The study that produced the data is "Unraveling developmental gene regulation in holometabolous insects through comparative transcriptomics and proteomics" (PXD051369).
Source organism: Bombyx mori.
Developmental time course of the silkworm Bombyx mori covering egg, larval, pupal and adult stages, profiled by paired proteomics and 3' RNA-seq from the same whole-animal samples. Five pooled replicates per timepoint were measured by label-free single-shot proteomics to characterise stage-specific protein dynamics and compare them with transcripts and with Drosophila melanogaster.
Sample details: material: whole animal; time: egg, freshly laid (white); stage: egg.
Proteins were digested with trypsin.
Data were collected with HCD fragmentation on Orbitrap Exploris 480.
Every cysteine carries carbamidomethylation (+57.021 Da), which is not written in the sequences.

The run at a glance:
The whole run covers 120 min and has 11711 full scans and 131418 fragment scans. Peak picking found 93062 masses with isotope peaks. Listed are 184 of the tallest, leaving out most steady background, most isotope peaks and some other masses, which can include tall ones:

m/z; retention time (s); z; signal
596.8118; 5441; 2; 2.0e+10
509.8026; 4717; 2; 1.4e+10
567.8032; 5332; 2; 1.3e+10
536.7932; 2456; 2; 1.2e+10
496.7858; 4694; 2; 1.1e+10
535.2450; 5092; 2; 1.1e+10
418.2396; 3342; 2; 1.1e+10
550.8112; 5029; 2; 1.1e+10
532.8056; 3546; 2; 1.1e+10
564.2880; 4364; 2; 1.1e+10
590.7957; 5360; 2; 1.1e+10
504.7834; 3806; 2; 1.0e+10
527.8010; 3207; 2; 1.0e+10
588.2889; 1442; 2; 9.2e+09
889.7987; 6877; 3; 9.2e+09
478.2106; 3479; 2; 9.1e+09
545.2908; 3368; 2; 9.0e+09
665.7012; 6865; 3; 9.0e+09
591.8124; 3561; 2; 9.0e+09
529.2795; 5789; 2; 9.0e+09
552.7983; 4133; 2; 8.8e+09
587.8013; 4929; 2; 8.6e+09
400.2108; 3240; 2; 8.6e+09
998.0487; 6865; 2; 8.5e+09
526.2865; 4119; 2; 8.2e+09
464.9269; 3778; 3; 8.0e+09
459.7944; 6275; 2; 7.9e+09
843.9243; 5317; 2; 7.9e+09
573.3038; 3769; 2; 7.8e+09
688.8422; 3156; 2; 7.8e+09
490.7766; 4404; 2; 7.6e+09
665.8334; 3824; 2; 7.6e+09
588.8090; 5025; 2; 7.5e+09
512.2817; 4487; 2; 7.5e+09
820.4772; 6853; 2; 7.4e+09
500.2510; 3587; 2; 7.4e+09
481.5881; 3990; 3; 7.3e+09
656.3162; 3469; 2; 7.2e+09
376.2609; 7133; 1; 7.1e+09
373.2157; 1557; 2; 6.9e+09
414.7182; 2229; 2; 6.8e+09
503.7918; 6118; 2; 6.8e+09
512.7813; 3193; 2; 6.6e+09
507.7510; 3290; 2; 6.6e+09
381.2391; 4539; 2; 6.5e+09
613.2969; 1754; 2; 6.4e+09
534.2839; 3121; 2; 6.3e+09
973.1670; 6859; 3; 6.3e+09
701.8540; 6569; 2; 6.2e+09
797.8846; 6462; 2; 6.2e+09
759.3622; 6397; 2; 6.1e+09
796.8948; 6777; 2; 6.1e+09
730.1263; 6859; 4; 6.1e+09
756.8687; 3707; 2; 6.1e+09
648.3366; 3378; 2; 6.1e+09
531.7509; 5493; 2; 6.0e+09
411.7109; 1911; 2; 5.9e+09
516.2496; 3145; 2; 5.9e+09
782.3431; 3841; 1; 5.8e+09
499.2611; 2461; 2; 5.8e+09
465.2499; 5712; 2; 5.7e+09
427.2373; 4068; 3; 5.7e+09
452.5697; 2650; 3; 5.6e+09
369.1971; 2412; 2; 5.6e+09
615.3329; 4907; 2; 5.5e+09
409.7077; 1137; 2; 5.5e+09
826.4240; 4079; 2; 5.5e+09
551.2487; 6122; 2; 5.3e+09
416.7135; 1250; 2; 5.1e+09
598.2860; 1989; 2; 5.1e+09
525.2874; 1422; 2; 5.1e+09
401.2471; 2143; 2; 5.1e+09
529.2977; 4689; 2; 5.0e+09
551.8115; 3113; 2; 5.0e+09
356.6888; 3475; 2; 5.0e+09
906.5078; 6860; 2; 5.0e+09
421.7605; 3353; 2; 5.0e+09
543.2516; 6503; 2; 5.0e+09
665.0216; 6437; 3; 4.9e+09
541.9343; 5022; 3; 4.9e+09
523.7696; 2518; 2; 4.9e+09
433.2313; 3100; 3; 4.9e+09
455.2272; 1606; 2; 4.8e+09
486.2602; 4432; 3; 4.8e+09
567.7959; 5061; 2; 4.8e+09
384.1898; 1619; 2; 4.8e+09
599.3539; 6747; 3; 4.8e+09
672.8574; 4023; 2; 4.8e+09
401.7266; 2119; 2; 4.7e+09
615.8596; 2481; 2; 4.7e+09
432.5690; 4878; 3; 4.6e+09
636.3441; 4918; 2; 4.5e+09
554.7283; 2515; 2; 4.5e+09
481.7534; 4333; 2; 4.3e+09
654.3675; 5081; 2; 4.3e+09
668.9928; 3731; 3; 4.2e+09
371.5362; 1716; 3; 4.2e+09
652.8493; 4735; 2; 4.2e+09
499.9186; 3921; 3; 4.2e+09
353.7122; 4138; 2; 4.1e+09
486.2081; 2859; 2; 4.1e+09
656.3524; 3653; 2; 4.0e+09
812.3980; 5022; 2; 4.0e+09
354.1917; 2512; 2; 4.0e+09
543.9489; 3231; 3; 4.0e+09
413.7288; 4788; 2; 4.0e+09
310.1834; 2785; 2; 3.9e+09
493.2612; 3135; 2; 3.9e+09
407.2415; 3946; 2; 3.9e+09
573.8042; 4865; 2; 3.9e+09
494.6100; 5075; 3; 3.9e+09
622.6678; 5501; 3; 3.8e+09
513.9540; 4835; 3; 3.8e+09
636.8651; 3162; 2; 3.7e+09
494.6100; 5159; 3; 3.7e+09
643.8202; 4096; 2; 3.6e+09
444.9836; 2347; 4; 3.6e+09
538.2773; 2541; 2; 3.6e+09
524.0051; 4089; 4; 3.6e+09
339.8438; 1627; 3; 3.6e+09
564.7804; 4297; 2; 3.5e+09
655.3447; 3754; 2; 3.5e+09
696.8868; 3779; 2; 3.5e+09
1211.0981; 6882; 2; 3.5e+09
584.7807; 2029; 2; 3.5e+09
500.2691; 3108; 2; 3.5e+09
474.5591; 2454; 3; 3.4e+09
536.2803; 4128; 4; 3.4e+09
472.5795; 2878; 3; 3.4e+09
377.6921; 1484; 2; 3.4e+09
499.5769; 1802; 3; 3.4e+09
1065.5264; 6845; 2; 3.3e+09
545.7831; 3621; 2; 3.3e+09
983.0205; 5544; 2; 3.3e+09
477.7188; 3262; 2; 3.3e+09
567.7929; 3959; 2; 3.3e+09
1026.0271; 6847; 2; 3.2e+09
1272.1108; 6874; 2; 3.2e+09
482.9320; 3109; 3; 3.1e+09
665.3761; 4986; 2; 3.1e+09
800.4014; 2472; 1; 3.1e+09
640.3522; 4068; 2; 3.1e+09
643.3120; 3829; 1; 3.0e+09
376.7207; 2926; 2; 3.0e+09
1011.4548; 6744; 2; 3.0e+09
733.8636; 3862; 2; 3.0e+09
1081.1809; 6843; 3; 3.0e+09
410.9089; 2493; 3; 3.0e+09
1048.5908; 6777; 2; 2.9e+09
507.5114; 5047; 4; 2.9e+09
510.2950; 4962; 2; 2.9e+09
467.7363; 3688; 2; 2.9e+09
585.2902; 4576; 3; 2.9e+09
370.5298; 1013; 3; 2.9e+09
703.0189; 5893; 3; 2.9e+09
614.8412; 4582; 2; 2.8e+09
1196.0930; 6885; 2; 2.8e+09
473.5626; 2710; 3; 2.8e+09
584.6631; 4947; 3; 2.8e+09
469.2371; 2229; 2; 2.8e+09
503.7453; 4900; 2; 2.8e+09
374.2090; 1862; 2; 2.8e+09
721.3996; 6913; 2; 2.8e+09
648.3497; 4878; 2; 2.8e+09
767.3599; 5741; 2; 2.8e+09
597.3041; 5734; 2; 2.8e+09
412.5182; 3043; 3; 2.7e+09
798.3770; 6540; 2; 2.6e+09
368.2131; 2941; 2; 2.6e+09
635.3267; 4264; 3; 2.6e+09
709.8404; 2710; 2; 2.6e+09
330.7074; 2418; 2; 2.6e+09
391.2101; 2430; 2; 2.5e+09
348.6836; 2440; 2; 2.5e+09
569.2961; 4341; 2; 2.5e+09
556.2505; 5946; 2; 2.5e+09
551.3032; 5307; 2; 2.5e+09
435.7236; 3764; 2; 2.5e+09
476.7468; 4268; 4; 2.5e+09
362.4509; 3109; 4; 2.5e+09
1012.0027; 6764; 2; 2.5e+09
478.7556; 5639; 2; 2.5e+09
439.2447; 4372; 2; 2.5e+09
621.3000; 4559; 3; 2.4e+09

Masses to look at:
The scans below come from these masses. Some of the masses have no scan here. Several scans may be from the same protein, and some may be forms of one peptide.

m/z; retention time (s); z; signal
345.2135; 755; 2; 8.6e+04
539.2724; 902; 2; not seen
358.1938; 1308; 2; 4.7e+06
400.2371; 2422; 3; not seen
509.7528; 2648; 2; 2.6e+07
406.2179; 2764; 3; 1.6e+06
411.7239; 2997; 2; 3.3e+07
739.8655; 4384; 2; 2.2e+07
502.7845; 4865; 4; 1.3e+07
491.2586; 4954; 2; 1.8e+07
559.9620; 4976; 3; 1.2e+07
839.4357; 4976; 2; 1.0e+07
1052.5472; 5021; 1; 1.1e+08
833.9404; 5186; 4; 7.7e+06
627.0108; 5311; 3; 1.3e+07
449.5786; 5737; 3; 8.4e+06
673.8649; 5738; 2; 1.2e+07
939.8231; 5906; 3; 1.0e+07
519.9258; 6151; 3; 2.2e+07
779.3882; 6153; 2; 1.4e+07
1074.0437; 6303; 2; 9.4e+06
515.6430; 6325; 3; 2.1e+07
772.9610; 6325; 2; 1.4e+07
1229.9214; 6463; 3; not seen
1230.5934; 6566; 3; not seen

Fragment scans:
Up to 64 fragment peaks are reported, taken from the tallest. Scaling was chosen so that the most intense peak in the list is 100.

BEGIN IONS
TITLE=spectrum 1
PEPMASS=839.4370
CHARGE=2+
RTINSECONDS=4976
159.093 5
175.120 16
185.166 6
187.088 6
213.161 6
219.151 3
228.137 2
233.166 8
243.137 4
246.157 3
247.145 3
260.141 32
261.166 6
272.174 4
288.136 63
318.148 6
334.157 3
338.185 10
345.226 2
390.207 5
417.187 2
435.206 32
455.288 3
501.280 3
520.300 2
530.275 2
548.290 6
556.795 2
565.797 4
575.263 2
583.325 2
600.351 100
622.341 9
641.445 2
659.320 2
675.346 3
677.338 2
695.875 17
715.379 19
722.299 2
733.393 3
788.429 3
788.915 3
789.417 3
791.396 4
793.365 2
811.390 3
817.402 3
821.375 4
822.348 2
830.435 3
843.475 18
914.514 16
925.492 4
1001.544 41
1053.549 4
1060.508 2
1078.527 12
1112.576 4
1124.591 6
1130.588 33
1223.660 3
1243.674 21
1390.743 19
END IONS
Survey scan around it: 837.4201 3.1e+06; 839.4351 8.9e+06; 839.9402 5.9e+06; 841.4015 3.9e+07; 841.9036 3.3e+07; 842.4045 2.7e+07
Fragment ions:
y6+ 600.351
b2+ 288.136
y10+ 1001.544
y11+ 1130.588
a2+ 260.141
b3+ 435.206
y12+ 1243.674
y13+ 1390.743
y7+ 715.379
y8+ 843.475
y13++ 695.875
y9+ 914.514
y1+ 175.120
b9+ 1078.527
y12++ 622.341
b4+ 548.290
FLE internal 390.207
immonium W 159.093
y11++ 565.797
y11-H2O+ 1112.576
LE internal 243.137
p-H2O++ 830.435
y2+ 246.157
y14++ isotope 789.417
y14++ 788.915
WF internal 334.157
y10++ 501.280
y11-H2O++ 556.795
b5-H2O+ 659.320
b4-H2O+ 530.275
y6-NH3+ 583.325
b5+ 677.338
y3+ 345.226
b9-H2O+ 1060.508
Putative peptide: TWFLESAKDPSAVAR, 99%
Protein: Glucose-6-phosphate isomerase (778462, Q2F5I6)

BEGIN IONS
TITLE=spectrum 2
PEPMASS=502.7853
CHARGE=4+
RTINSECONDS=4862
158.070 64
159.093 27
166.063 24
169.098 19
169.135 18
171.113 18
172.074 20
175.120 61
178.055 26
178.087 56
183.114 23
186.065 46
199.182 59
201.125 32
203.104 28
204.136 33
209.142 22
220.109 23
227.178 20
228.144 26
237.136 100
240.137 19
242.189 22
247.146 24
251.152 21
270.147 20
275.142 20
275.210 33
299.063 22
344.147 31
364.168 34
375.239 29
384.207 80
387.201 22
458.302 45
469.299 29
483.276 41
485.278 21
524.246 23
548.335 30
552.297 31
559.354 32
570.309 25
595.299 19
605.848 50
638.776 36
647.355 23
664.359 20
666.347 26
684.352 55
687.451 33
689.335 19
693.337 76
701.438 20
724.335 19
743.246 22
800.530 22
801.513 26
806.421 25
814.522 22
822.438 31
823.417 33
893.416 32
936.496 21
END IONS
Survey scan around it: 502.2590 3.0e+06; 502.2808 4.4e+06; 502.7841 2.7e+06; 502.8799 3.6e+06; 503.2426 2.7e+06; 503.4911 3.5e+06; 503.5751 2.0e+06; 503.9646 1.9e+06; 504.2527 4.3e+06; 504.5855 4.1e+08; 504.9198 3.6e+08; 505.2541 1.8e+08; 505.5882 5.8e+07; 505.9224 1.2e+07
Fragment ions:
b2+ 237.136
b3+ 384.207
b6+ 684.352
y11++ 605.848
b4+ 483.276
y2+ 275.210
y6+ 687.451
b5-H2O+ 552.297
y10++ 548.335
y8++ 469.299
b6-H2O+ 666.347
b5+ 570.309
y7+ 800.530
a2+ 209.142
b11-H2O++ 595.299
Putative peptide: VHFVSNIDGTHLAEVLKK via the M+1 peak, 99%
Protein: Glucose-6-phosphate isomerase (778462, Q2F5I6)

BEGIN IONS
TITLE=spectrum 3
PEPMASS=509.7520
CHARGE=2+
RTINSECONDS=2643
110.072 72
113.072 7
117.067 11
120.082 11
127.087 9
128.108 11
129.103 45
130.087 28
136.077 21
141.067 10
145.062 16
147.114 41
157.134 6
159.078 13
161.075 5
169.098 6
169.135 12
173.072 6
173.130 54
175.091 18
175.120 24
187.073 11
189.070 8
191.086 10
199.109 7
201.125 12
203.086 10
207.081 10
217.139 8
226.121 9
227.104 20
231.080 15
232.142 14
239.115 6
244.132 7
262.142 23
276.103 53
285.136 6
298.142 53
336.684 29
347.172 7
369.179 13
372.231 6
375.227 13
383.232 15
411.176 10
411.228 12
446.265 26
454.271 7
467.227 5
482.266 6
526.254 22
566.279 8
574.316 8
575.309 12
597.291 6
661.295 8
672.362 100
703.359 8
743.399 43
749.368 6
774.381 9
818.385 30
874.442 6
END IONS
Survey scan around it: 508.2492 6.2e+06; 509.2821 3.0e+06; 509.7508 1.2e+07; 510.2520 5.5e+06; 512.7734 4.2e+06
Fragment ions:
y6+ 672.362
b3+ 276.103
APE internal 298.142
y1-H2O+ 129.103
y7+ 743.399
y1+ 147.114
y6++ 336.684
y1-NH3+ 130.087
y4+ 446.265
y2+ 262.142
PEAID internal 526.254
b2+ 145.062
y3+ 375.227
APEA internal 369.179
y5+ 575.309
PEAI internal 411.228
a2+ 117.067
y2-H2O+ 244.132
y8+ 874.442
Putative peptide: SGMAPEAIDK, 99%
Protein: Glucose-6-phosphate isomerase (778462, Q2F5I6)

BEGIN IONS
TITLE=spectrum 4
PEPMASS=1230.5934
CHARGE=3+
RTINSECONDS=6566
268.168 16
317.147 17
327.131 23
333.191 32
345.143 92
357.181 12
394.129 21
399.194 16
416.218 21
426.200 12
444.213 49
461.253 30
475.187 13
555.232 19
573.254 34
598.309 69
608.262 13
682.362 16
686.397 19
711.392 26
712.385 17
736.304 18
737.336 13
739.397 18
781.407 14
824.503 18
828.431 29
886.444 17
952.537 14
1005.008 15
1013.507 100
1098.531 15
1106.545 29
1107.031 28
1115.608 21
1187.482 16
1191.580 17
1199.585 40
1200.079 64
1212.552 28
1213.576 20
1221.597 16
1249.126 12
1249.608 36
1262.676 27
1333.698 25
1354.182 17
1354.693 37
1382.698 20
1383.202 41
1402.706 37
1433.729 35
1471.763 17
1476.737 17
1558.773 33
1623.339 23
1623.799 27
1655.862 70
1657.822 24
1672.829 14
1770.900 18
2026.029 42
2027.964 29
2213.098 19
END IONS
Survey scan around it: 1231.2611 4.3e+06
Fragment ions:
y18++ 1013.507
b4+ 345.143
y14+ 1655.862
y5+ 598.309
y21++ isotope 1200.079
b5+ 444.213
y18+ 2026.029
y25++ isotope 1383.202
y21++ 1199.585
y24++ isotope 1354.693
b6+ 573.254
y3+ 333.191
y4+ 461.253
y20++ 1106.545
y14++ 828.431
y10+ 1262.676
y6+ 711.392
y11+ 1333.698
b4-H2O+ 327.131
a5+ 416.218
y9+ 1115.608
y25++ 1382.698
b24++ 1213.576
y15+ 1770.900
a4+ 317.147
b12+ 1191.580
y27++ 1476.737
y24++ 1354.182
PIVWGE internal 682.362
GPI internal 268.168
y18-NH3++ 1005.008
y8+ 952.537
y22++ 1249.126
GAEV internal 357.181
b5-H2O+ 426.200
Putative peptide: SGAEVEYSTGPIVWGEPGTN[Deamidated]GQHAFYQLIHQGTR via the M+2 peak, 90%
Protein: Glucose-6-phosphate isomerase (778462, Q2F5I6)

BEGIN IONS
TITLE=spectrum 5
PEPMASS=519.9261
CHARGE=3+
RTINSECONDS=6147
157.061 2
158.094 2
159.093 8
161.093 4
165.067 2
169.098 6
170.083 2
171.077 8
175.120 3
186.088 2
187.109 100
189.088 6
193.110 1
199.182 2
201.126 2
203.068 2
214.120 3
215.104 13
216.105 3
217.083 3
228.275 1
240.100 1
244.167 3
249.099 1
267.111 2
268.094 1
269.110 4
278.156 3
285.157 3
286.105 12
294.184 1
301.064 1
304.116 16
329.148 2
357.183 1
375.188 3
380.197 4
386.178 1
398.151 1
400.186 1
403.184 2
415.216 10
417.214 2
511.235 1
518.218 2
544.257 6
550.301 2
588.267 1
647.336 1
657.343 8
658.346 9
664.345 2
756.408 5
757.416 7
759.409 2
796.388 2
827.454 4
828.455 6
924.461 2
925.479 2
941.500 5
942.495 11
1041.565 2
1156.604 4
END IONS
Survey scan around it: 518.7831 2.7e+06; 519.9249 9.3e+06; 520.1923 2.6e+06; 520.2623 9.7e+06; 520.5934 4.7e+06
Fragment ions:
a2+ 187.109
STD internal 304.116
b2+ 215.104
STD-H2O internal 286.105
y3+ 415.216
y5+ 657.343
ST-H2O internal 171.077
ST internal 189.088
y4+ 544.257
y8+ 941.500
y6+ 756.408
y7+ 827.454
LEH internal 380.197
ST-CO internal 161.093
HM internal 269.110
y2+ 278.156
a4+ 375.188
b2+ isotope 216.105
TD internal 217.083
VN internal 214.120
VNA internal 285.157
NA internal 186.088
EH internal 267.111
b4+ 403.184
y8-NH3+ 924.461
DVN internal 329.148
NA-CO internal 158.094
b5+ 518.218
EHM internal 398.151
DVNA internal 400.186
LEHM internal 511.235
EH-H2O internal 249.099
Putative peptide: DVSTDVNAVLEHMK, 99%
Protein: Glucose-6-phosphate isomerase (778462, Q2F5I6)

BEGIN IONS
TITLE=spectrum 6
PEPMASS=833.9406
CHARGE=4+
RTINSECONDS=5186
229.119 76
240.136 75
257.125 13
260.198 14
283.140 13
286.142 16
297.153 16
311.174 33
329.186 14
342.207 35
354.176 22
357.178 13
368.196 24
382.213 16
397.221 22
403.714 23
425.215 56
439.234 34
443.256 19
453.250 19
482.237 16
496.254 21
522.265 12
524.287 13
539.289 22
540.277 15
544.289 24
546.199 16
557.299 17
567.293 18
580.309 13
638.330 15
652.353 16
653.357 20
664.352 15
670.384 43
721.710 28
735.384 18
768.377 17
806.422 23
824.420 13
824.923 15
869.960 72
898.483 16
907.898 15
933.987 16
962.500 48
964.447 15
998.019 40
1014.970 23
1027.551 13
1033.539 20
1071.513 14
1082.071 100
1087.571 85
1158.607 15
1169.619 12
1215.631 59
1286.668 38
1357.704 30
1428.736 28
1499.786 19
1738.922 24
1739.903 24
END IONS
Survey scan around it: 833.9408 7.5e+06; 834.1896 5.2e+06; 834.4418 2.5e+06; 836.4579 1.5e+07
Fragment ions:
y24++ 1082.071
y9+ 1087.571
b2+ 229.119
AAP internal 240.136
y18++ 869.960
y11+ 1215.631
PAAGGA internal 425.215
y21++ 962.500
b6+ 670.384
y22++ 998.019
y12+ 1286.668
b3+ 342.207
AAPA internal 311.174
y13+ 1357.704
y24+++ 721.710
y14+ 1428.736
y18+ 1738.922
y9++ 544.289
b5-H2O+ 539.289
y23++ 1033.539
b6-NH3+ 653.357
b4+ 443.256
y15+ 1499.786
PAAAAA internal 453.250
b5+ 557.299
PAAAA internal 382.213
y20++ 933.987
b5-NH3+ 540.277
y10+ 1158.607
ITN internal 329.186
y18+++ 580.309
b11+ 1027.551
AAGG internal 257.125
GGAP internal 283.140
b13+ 1169.619
Putative peptide: DLITNIGSGVGAAPAAGGAPAAAAAAGAPAEEKKEEK via the M+1 peak, 99%
Protein: Large ribosomal subunit protein P1 (RpP1, Q5UAU0)

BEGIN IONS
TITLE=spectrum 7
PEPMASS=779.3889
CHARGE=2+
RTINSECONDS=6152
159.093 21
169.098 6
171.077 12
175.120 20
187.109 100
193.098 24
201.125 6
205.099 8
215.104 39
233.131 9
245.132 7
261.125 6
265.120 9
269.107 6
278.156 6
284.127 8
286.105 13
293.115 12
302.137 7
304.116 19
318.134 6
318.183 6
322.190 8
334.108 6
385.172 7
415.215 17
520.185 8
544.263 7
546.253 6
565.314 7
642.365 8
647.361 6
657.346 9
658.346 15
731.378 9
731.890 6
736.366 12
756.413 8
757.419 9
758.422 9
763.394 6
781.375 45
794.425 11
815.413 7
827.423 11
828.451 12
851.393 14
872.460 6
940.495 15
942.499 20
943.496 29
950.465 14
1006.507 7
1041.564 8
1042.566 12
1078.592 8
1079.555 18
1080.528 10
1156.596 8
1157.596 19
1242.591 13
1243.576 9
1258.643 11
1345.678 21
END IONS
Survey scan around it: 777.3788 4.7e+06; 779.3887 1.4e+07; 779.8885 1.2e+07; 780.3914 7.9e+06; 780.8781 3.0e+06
The same neutral mass as scan 5, in a different charge state and at about the same time. Recurring here: that scan's b2+, y2+, y3+, y4+, y5+ and y6+.
Fragment ions:
a2+ 187.109
b2+ 215.104
STD internal 304.116
y3+ 415.215
STD-H2O internal 286.105
y5+ 657.346
b3-H2O+ 284.127
y6+ 756.413
y4+ 544.263
b3+ 302.137
b4-H2O+ 385.172
y2-NH3+ 261.125
y2+ 278.156
Putative peptide: DVSTDVNAVLEHMK, 99%
Protein: Glucose-6-phosphate isomerase (778462, Q2F5I6)

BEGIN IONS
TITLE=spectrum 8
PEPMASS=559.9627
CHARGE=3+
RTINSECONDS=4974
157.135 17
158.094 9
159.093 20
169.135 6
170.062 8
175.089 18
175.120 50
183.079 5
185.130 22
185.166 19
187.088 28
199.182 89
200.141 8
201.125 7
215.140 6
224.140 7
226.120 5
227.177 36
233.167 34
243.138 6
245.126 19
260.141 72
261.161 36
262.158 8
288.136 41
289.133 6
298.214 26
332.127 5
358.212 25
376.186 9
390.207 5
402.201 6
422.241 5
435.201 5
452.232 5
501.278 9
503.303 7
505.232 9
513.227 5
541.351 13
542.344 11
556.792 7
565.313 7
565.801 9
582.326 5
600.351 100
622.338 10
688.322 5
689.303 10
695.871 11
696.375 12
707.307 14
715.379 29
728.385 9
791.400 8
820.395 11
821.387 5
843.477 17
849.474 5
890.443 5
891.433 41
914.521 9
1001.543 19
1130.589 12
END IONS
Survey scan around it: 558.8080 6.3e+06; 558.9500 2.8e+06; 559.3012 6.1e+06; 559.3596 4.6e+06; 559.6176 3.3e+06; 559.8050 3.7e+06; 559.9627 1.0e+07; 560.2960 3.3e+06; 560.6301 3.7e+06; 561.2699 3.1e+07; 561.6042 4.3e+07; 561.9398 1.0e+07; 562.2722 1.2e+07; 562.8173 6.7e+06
Same neutral mass as scan 1, at another charge and at about the same time. Shared peaks include that scan's y8+, y9+, y10+, y10++, y11+, y11++, y12++ and y13++.
Fragment ions:
y6+ 600.351
a2+ 260.141
y1+ 175.120
b2+ 288.136
FL internal 261.161
FL-CO internal 233.167
y7+ 715.379
immonium W 159.093
y10+ 1001.543
y8+ 843.477
y13++ isotope 696.375
y11+ 1130.589
y13++ 695.871
y12++ 622.338
y9+ 914.521
y10++ 501.278
y1-NH3+ 158.094
y11++ 565.801
AK internal 200.141
y11-H2O++ 556.792
y5+ 503.303
LE-CO internal 215.140
LE internal 243.138
SAKD internal 402.201
FLE internal 390.207
y8++ 422.241
b3+ 435.201
Putative peptide: TWFLESAKDPSAVAR, 99%
Protein: Glucose-6-phosphate isomerase (778462, Q2F5I6)

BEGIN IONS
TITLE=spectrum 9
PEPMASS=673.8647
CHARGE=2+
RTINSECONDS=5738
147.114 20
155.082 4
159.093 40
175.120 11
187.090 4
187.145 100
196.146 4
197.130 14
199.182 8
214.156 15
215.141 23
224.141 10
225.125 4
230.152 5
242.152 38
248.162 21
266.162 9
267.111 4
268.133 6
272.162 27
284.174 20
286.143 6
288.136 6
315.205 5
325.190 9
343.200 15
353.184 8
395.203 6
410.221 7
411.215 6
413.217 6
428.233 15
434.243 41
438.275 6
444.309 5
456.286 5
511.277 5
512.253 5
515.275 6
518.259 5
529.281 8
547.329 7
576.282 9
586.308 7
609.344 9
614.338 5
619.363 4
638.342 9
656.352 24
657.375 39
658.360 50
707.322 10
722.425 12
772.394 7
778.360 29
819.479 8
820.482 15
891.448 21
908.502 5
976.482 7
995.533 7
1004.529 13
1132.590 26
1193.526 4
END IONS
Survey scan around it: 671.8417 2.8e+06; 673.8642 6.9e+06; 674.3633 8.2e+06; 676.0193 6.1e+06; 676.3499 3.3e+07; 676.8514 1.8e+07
Fragment ions:
a2+ 187.145
LGA internal 242.152
y6+ 778.360
b3+ 272.162
y10+ 1132.590
b2+ 215.141
y7+ 891.448
y2+ 284.174
y1+ 147.114
b4+ 343.200
b2-H2O+ 197.130
y8+ 1004.529
y5+ 707.322
b4-H2O+ 325.190
y2-H2O+ 266.162
y4+ 576.282
y9-H2O++ 529.281
b5-H2O+ 438.275
y3-H2O+ 395.203
y3+ 413.217
a4+ 315.205
y11-H2O++ 614.338
b5+ 456.286
EH internal 267.111
Putative peptide: TLGALIAMYEHK, 99%
Protein: Glucose-6-phosphate isomerase (778462, Q2F5I6)

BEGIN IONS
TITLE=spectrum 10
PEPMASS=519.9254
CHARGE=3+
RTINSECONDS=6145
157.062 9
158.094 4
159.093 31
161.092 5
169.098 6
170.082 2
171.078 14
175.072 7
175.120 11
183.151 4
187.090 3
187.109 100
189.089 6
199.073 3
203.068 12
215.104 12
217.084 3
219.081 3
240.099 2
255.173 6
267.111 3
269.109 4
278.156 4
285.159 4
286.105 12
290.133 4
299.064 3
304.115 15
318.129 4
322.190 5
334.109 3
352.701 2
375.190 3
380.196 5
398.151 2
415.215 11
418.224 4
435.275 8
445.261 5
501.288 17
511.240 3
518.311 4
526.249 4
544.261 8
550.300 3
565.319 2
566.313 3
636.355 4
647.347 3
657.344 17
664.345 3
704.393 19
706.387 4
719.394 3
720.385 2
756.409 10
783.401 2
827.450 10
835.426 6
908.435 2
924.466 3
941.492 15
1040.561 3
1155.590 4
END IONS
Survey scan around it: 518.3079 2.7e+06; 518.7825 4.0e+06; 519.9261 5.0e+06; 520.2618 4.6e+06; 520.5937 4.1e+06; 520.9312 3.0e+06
Same precursor as scan 5 and at about the same time. Recurring here: that scan's b2+, y2+, y3+, y4+, y5+, y6+, y7+ and y8+.
Fragment ions:
a2+ 187.109
y5+ 657.344
y8+ 941.492
STD internal 304.115
ST-H2O internal 171.078
b2+ 215.104
STD-H2O internal 286.105
y3+ 415.215
y7+ 827.450
y6+ 756.409
y4+ 544.261
ST internal 189.089
LEH internal 380.196
ST-CO internal 161.092
y10+ 1155.590
y2+ 278.156
VNA internal 285.159
y4-H2O+ 526.249
HM internal 269.109
TD internal 217.084
TD-H2O internal 199.073
EH internal 267.111
y8-NH3+ 924.466
LEHM internal 511.240
y9+ 1040.561
EHM internal 398.151
Putative peptide: DVSTDVNAVLEHMK, 99%
Protein: Glucose-6-phosphate isomerase (778462, Q2F5I6)

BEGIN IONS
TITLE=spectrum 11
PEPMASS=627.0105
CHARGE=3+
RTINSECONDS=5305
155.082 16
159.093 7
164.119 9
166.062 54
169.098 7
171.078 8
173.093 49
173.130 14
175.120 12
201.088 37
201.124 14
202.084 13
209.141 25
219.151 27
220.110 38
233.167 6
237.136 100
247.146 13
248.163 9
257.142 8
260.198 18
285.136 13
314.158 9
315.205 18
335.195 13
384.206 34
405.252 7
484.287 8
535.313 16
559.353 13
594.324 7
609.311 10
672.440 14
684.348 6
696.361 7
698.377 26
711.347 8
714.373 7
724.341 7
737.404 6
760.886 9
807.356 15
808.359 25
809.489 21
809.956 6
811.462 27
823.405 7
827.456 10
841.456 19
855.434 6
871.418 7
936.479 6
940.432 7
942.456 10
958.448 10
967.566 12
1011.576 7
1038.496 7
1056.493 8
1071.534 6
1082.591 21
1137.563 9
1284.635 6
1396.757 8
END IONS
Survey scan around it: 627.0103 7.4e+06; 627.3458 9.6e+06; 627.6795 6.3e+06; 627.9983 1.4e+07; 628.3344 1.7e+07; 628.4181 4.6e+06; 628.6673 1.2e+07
Fragment ions:
b2+ 237.136
b3+ 384.206
a2+ 209.141
y7+ 809.489
y10+ 1082.591
y2+ 260.198
y6+ 672.440
y5+ 559.353
y9+ 967.566
b14++ 760.886
y9++ 484.287
y13+ 1396.757
y7++ 405.252
b13++ 696.361
b6+ 684.348
Putative peptide: VHFVSNIDGTHLAEVLK, 99%
Protein: Glucose-6-phosphate isomerase (778462, Q2F5I6)
Another precursor seems to contribute: AEAM[Oxidation]RPAQSILYSLSTK (3+, m/z 628.00): b2+ 201.088, y2+ 248.163, y3+ 335.195, y5+ 535.313, y6+ 698.377, y7+ 811.462, b8+ 871.418, b9+ 958.448, y9+ 1011.576, b10+ 1071.534

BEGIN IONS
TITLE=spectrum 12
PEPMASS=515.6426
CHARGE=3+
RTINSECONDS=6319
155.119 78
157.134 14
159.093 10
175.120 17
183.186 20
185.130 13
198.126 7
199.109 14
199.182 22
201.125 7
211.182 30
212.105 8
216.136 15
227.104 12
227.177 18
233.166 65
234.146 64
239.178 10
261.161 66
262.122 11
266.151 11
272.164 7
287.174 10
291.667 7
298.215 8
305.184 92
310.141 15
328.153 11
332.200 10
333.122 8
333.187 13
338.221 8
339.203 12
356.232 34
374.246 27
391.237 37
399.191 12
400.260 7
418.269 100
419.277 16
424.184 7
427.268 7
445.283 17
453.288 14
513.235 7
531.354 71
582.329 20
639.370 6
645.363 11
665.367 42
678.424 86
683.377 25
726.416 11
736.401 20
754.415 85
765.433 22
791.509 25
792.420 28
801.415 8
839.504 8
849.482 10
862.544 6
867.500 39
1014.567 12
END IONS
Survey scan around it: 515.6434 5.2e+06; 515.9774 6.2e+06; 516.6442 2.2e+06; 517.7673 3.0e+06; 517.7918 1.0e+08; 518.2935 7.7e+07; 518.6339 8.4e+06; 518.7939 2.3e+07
Fragment ions:
y4+ 418.269
y3+ 305.184
y6+ 678.424
b7+ 754.415
y5+ 531.354
LF internal 261.161
LF-CO internal 233.166
y2+ 234.146
b6-H2O+ 665.367
b8+ 867.500
b3+ 356.232
LFI internal 374.246
b6+ 683.377
y7+ 791.509
II-CO internal 199.182
b5+ 582.329
b7-H2O+ 736.401
II internal 227.177
ALFI internal 445.283
y2-H2O+ 216.136
PET-H2O internal 310.141
b4+ 453.288
PE-CO internal 199.109
AL-CO internal 157.134
AL internal 185.130
b6-H2O++ 333.187
b3-NH3+ 339.203
PETA internal 399.191
b9+ 1014.567
PE internal 227.104
PET internal 328.153
a7+ 726.416
ALF internal 332.200
b8-H2O+ 849.482
y3-H2O+ 287.174
NP internal 212.105
a8+ 839.504
IIA internal 298.215
b3-H2O+ 338.221
IAS internal 272.164
y4-H2O+ 400.260
y4-NH3++ 201.125
b5++ 291.667
y8+ 862.544
Putative peptide: KLNPETALFIIASK, 99%
Protein: Glucose-6-phosphate isomerase (778462, Q2F5I6)

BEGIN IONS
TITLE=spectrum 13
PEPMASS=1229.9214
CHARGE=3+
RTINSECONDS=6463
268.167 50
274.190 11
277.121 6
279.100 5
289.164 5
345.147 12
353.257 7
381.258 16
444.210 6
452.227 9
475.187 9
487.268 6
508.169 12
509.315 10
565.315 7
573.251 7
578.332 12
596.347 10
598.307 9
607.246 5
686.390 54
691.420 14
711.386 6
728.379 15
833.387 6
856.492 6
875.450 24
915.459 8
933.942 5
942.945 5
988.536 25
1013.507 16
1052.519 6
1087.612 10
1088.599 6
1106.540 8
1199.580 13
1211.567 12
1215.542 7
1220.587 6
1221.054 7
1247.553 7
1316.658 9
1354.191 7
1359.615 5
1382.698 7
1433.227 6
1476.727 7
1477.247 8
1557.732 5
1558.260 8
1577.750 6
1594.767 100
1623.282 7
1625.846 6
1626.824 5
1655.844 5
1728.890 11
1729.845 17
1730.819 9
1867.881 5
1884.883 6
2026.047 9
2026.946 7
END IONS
Fragment ions:
y18++ 1013.507
y21++ 1199.580
b4+ 345.147
y5+ 598.307
y18+ 2026.047
y11-NH3+ 1316.658
y28++ 1558.260
y20++ 1106.540
y25++ 1382.698
y24++ 1354.191
b14+ 1476.727
b6+ 573.251
b5+ 444.210
y6+ 711.386
y26++ 1433.227
y14+ 1655.844
b26-H2O++ 1359.615
Putative peptide: SGAEVEYSTGPIVWGEPGTN[Deamidated]GQHAFYQLIHQGTR, 75%
Protein: Glucose-6-phosphate isomerase (778462, Q2F5I6), if the peptide is right

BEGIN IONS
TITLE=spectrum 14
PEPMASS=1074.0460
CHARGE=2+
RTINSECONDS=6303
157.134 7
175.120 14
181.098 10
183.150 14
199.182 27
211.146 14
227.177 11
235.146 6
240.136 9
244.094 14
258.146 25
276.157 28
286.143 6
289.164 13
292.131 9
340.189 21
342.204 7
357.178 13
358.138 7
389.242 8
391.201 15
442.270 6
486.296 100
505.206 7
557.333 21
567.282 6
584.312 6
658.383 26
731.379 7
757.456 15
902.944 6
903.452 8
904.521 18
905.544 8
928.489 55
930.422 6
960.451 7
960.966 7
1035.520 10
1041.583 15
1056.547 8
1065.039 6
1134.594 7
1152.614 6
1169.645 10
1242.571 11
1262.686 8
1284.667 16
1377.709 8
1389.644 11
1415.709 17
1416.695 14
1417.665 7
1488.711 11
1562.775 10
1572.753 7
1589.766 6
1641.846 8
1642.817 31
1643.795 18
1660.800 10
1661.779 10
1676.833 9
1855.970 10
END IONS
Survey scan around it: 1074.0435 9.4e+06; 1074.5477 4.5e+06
Fragment ions:
y4+ 486.296
y2+ 276.157
a2+ 199.182
y6+ 658.383
y2-H2O+ 258.146
y5+ 557.333
PLE internal 340.189
y8+ 904.521
y12+ 1415.709
y11+ 1284.667
y7+ 757.456
y9+ 1041.583
PL-CO internal 183.150
DQ internal 244.094
PL internal 211.146
LDGA internal 357.178
b12+ 1389.644
b11+ 1242.571
b2+ 227.177
b13+ 1488.711
y10+ 1169.645
b15+ 1660.800
y13+ 1562.775
y14+ 1676.833
y16++ isotope 903.452
y3+ 389.242
y17++ 960.451
b3+ 342.204
b7+ 731.379
DGAN internal 358.138
b6-NH3+ 567.282
y16++ 902.944
LDG internal 286.143
p-NH3++ 1065.039
y10-NH3+ 1152.614
b6+ 584.312
b14+ 1589.766
Putative peptide: LLDGANFMDQHFVTAPLEK via the M+1 peak, 99%
Protein: Glucose-6-phosphate isomerase (778462, Q2F5I6)

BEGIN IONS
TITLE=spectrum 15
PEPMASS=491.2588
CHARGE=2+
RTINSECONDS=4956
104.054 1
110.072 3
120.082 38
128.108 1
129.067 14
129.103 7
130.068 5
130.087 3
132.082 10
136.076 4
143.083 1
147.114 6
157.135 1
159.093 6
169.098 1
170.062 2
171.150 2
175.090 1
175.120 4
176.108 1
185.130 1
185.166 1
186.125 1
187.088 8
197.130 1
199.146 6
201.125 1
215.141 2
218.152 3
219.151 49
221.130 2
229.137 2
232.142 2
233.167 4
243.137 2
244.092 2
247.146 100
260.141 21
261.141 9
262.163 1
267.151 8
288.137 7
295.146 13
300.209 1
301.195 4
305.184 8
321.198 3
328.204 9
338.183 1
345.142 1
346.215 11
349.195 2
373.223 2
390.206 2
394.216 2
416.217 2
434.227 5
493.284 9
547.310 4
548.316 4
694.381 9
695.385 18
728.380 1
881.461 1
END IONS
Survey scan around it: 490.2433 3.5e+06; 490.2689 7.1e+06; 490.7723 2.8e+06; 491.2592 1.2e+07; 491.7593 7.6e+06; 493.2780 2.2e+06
Relative to scan 1, this peptide measures about 696.36 Da lighter. Shared peaks include that scan's b2+. Moved by the same mass: scan 1's y8+ to 147.114 (y1+ here), y9+ to 218.152 (y2+ here), y10+ to 305.184 (y3+ here), y11+ to 434.227 (y4+ here), y12+ to 547.310 (y5+ here).
Fragment ions:
immonium F 120.082
a2+ 260.141
y6+ 694.381
y3+ 305.184
b2+ 288.137
y1-H2O+ 129.103
y1+ 147.114
immonium W 159.093
y4+ 434.227
y5+ 547.310
y2+ 218.152
y1-NH3+ 130.087
y4-H2O+ 416.217
FLE internal 390.206
y2-NH3+ 201.125
Putative peptide: TWFLESAK, 99%
Protein: Glucose-6-phosphate isomerase (778462, Q2F5I6)

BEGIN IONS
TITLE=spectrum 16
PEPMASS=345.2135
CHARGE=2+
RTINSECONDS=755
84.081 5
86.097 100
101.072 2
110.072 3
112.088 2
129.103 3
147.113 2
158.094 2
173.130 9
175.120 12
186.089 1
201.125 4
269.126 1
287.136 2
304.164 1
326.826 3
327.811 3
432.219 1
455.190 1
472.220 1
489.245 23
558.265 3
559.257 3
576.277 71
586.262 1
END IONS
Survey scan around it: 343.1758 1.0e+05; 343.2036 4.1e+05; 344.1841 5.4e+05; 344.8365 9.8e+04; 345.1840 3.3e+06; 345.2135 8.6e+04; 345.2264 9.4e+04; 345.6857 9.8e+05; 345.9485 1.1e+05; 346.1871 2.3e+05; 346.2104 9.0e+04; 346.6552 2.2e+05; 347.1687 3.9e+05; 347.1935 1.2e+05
Fragment ions: nothing assigned
Putative peptide: none found

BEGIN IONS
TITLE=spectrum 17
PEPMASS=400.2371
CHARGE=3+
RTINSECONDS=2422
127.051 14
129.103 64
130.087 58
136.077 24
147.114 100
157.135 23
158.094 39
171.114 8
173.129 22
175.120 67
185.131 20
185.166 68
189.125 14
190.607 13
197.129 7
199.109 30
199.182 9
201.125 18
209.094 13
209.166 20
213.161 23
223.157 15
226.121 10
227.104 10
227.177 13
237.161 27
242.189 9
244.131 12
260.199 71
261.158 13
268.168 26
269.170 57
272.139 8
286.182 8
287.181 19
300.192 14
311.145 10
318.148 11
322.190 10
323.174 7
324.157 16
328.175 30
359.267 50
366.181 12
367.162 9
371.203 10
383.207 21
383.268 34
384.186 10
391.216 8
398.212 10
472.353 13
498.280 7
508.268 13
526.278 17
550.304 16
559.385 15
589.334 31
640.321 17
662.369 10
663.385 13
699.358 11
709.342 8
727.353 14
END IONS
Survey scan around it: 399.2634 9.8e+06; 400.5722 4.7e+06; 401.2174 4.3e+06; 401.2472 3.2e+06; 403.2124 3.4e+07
Fragment ions:
y1+ 147.114
y2+ 260.199
y1-H2O+ 129.103
y1-NH3+ 130.087
y3+ 359.267
b3+ 328.175
b6+ 640.321
b5+ 526.278
y5+ 559.385
SIV internal 300.192
b7+ 727.353
y4+ 472.353
b5-H2O+ 508.268
a7+ 699.358
b3-NH3+ 311.145
y2-H2O+ 242.189
b7-H2O+ 709.342
a5+ 498.280
Putative peptide: GNRPTNSIVLK, 99%
Protein: Glucose-6-phosphate isomerase (778462, Q2F5I6)

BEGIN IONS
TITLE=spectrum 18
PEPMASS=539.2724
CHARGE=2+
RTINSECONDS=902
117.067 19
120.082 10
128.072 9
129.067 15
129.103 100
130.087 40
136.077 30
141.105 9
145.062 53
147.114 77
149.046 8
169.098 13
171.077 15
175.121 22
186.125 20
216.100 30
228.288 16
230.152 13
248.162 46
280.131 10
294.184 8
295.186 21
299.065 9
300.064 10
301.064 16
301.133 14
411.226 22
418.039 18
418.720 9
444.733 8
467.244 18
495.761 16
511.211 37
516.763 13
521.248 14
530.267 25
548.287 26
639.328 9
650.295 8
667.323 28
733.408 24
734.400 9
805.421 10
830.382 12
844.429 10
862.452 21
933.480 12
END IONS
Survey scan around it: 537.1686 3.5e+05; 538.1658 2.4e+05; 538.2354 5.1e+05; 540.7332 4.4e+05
Fragment ions:
y1-H2O+ 129.103
y1+ 147.114
y2+ 248.162
y1-NH3+ 130.087
b2+ 216.100
immonium Y 136.077
b6+ 667.323
y4+ 548.287
b5+ 530.267
y3+ 411.226
y7+ 862.452
y2-H2O+ 230.152
b7+ 830.382
y7-H2O+ 844.429
a6+ 639.328
b6-NH3+ 650.295
Putative peptide: NTNISHYTK, 98%
Protein: Uncharacterized protein (A0A8R2HRL7)

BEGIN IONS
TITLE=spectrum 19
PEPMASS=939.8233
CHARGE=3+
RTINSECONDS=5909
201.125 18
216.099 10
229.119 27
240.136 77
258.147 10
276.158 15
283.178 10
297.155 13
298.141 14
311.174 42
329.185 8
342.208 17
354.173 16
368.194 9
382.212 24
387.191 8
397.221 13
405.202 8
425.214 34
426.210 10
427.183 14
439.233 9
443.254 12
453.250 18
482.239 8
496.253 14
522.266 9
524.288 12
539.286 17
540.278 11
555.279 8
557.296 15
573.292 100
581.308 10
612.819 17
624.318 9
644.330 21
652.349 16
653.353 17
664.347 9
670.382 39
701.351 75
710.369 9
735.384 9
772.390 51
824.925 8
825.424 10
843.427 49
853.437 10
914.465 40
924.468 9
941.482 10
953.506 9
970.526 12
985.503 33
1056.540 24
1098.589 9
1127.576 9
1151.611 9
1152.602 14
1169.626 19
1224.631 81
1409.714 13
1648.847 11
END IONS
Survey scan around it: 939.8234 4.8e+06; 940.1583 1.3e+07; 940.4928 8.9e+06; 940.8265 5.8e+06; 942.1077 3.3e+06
Fragment ions:
y5+ 573.292
y14+ 1224.631
AAP internal 240.136
y7+ 701.351
y8+ 772.390
y9+ 843.427
AAPA internal 311.174
y10+ 914.465
b6+ 670.382
PAAGGA internal 425.214
y11+ 985.503
b2+ 229.119
PAAAA internal 382.212
y12+ 1056.540
y6+ 644.330
b13+ 1169.626
PAAAAA internal 453.250
a2+ 201.125
b3+ 342.208
y14++ 612.819
b6-NH3+ 653.353
b5-H2O+ 539.286
b5+ 557.296
y2+ 276.158
b13-NH3+ 1152.602
PAEE internal 427.183
PAE internal 298.141
y17+ 1409.714
b10+ 970.526
b4+ 443.254
y20+ 1648.847
TN internal 216.099
y2-H2O+ 258.147
y9-H2O+ 825.424
b12+ 1098.589
y13+ 1127.576
b13-H2O+ 1151.611
y23++ 924.468
b10-NH3+ 953.506
y20++ 824.925
y3+ 405.202
y5-H2O+ 555.279
ITN internal 329.185
y3-H2O+ 387.191
Putative peptide: DLITNIGSGVGAAPAAGGAPAAAAAAGAPAEEK, 99%
Protein: Large ribosomal subunit protein P1 (RpP1, Q5UAU0)

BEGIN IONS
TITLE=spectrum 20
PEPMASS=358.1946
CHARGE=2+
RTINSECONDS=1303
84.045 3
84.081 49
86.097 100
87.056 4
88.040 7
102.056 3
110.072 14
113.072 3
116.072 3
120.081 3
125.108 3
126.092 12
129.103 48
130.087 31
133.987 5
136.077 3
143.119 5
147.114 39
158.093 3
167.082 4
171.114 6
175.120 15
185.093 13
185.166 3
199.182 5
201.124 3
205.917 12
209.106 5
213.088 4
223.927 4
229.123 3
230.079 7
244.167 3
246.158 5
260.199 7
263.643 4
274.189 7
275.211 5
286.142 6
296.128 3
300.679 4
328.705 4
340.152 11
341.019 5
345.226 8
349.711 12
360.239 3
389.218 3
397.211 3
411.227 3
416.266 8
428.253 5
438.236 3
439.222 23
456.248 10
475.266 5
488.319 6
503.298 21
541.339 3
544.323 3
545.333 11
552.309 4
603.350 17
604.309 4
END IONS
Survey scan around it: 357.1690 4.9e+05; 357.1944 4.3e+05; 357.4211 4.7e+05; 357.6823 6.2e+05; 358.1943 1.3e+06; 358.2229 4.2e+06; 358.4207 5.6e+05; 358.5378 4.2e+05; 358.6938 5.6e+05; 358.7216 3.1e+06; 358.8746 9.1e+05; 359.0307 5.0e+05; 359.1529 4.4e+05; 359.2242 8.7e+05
Compared with scan 1, this peptide measures about 962.48 Da lighter. Recurring here: scan 1's y1+, y2+ and y3+.
Fragment ions:
y5+ 503.298
y1+ 175.120
a2+ 185.093
y3+ 345.226
y4+ 416.266
a1+ 88.040
y2+ 246.158
b2+ 213.088
y6++ 300.679
y1-NH3+ 158.093
Putative peptide: DPSAVAR, 90%
Protein: Glucose-6-phosphate isomerase (778462, Q2F5I6)

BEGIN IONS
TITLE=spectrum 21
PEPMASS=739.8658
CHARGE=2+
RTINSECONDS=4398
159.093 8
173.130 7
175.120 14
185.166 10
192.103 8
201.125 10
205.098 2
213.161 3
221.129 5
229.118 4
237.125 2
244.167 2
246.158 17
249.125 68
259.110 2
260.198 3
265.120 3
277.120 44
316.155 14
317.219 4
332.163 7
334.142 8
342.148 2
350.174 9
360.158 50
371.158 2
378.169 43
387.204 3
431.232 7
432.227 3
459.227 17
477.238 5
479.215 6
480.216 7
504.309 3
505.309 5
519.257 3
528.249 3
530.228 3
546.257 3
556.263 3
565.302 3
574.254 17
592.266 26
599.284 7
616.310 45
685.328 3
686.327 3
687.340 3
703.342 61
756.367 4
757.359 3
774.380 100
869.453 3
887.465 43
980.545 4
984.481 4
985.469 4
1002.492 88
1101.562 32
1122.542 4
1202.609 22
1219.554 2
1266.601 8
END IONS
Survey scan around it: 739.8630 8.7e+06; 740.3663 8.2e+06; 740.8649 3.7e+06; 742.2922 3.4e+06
Fragment ions: nothing assigned
Putative peptide: no reliable match

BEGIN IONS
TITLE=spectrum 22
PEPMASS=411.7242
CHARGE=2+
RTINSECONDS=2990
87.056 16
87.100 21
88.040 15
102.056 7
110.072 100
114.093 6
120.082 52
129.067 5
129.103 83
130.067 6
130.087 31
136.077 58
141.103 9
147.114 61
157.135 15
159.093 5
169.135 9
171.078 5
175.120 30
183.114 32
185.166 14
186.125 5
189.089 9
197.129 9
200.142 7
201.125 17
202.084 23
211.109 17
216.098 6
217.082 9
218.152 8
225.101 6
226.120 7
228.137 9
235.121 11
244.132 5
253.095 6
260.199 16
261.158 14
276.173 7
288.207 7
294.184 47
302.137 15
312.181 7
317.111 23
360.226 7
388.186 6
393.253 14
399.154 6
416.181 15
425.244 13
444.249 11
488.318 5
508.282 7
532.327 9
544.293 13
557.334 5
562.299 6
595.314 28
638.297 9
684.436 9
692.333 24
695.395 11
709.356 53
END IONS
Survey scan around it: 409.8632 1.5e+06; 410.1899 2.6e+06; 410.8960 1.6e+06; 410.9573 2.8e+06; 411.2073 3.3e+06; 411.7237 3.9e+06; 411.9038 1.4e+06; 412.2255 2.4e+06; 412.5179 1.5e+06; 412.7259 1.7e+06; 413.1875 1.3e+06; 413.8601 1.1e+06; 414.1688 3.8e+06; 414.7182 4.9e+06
Fragment ions:
y1-H2O+ 129.103
y1+ 147.114
y6+ 709.356
immonium F 120.082
y2+ 294.184
y1-NH3+ 130.087
y5+ 595.314
y6-NH3+ 692.333
NSD internal 317.111
b2-NH3+ 211.109
immonium N 87.056
immonium D 88.040
NSDV internal 416.181
SDV internal 302.137
y3+ 393.253
b2+ 228.137
y4+ 508.282
a2+ 200.142
y2-H2O+ 276.173
Putative peptide: INSDVFK, 99%
Protein: Glucose-6-phosphate isomerase (778462, Q2F5I6)

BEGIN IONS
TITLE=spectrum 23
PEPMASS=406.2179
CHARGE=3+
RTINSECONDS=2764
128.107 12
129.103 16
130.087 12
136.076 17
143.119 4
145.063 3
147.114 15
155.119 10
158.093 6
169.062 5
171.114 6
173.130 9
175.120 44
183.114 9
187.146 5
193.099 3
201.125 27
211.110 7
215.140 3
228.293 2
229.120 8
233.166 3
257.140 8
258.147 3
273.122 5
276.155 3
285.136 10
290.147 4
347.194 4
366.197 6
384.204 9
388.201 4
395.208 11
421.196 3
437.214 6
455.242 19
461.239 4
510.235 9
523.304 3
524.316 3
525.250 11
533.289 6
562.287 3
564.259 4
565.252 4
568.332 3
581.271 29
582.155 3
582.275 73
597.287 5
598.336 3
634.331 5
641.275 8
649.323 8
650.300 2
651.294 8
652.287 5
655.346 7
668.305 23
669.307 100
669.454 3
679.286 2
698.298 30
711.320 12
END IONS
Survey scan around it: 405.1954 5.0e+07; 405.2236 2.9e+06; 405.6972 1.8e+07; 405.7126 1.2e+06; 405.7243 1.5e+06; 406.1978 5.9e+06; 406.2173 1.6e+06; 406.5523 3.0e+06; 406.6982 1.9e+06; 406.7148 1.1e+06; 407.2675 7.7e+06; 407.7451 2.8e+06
Fragment ions:
b4+ 455.242
y1-H2O+ 129.103
y1+ 147.114
y1-NH3+ 130.087
b2+ 285.136
b3+ 384.204
y6+ 649.323
a2+ 257.140
b3-H2O+ 366.197
y3+ 347.194
y4+ 461.239
y2+ 276.155
y5+ 562.287
b5+ 568.332
y2-H2O+ 258.147
Putative peptide: HFVALSTNAEK, 99%
Protein: Glucose-6-phosphate isomerase (778462, Q2F5I6)

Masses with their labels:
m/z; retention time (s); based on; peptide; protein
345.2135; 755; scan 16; no label; -
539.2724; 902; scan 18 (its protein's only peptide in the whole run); NTNISHYTK; Uncharacterized protein (A0A8R2HRL7) (rests on one peptide)
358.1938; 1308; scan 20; DPSAVAR; Glucose-6-phosphate isomerase (Q2F5I6)
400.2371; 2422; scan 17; GNRPTNSIVLK; Glucose-6-phosphate isomerase (Q2F5I6)
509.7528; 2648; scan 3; SGMAPEAIDK; Glucose-6-phosphate isomerase (Q2F5I6)
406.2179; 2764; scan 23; HFVALSTNAEK; Glucose-6-phosphate isomerase (Q2F5I6)
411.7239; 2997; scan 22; INSDVFK; Glucose-6-phosphate isomerase (Q2F5I6)
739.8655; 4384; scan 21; no label; -
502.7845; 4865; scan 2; VHFVSNIDGTHLAEVLKK via the M+1 peak; Glucose-6-phosphate isomerase (Q2F5I6)
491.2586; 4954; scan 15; TWFLESAK; Glucose-6-phosphate isomerase (Q2F5I6)
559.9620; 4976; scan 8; TWFLESAKDPSAVAR; Glucose-6-phosphate isomerase (Q2F5I6)
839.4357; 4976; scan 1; TWFLESAKDPSAVAR; Glucose-6-phosphate isomerase (Q2F5I6)
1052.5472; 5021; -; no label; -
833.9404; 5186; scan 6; DLITNIGSGVGAAPAAGGAPAAAAAAGAPAEEKKEEK via the M+1 peak; RpP1
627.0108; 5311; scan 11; VHFVSNIDGTHLAEVLK; Glucose-6-phosphate isomerase (Q2F5I6)
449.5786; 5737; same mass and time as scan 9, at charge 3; TLGALIAMYEHK; Glucose-6-phosphate isomerase (Q2F5I6)
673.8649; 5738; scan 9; TLGALIAMYEHK; Glucose-6-phosphate isomerase (Q2F5I6)
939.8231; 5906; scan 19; DLITNIGSGVGAAPAAGGAPAAAAAAGAPAEEK; RpP1
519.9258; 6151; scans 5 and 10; DVSTDVNAVLEHMK; Glucose-6-phosphate isomerase (Q2F5I6)
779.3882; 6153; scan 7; DVSTDVNAVLEHMK; Glucose-6-phosphate isomerase (Q2F5I6)
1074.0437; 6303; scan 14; LLDGANFMDQHFVTAPLEK via the M+1 peak; Glucose-6-phosphate isomerase (Q2F5I6)
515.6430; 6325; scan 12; KLNPETALFIIASK; Glucose-6-phosphate isomerase (Q2F5I6)
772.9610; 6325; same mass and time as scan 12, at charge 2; KLNPETALFIIASK; Glucose-6-phosphate isomerase (Q2F5I6)
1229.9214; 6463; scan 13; SGAEVEYSTGPIVWGEPGTN[Deamidated]GQHAFYQLIHQGTR (uncertain); Glucose-6-phosphate isomerase (Q2F5I6), if the peptide is right
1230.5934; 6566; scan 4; SGAEVEYSTGPIVWGEPGTN[Deamidated]GQHAFYQLIHQGTR via the M+2 peak; Glucose-6-phosphate isomerase (Q2F5I6)

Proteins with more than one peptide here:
- Scans 1, 2, 3, 4, 5, 7, 8, 9, 10, 11, 12, 14, 15, 17, 20, 22 and 23: 14 peptides of Glucose-6-phosphate isomerase (778462, Q2F5I6). These scans cover residues 64-70, 121-134, 184-214, 230-255, 299-317, 370-403, 455-464, 473-483 and 489-500 of its 556 residues. Scan 13 may belong here too.
- Scans 6 and 19: 2 peptides of Large ribosomal subunit protein P1 (RpP1, Q5UAU0). These scans cover residues 58-94 of its 112 residues.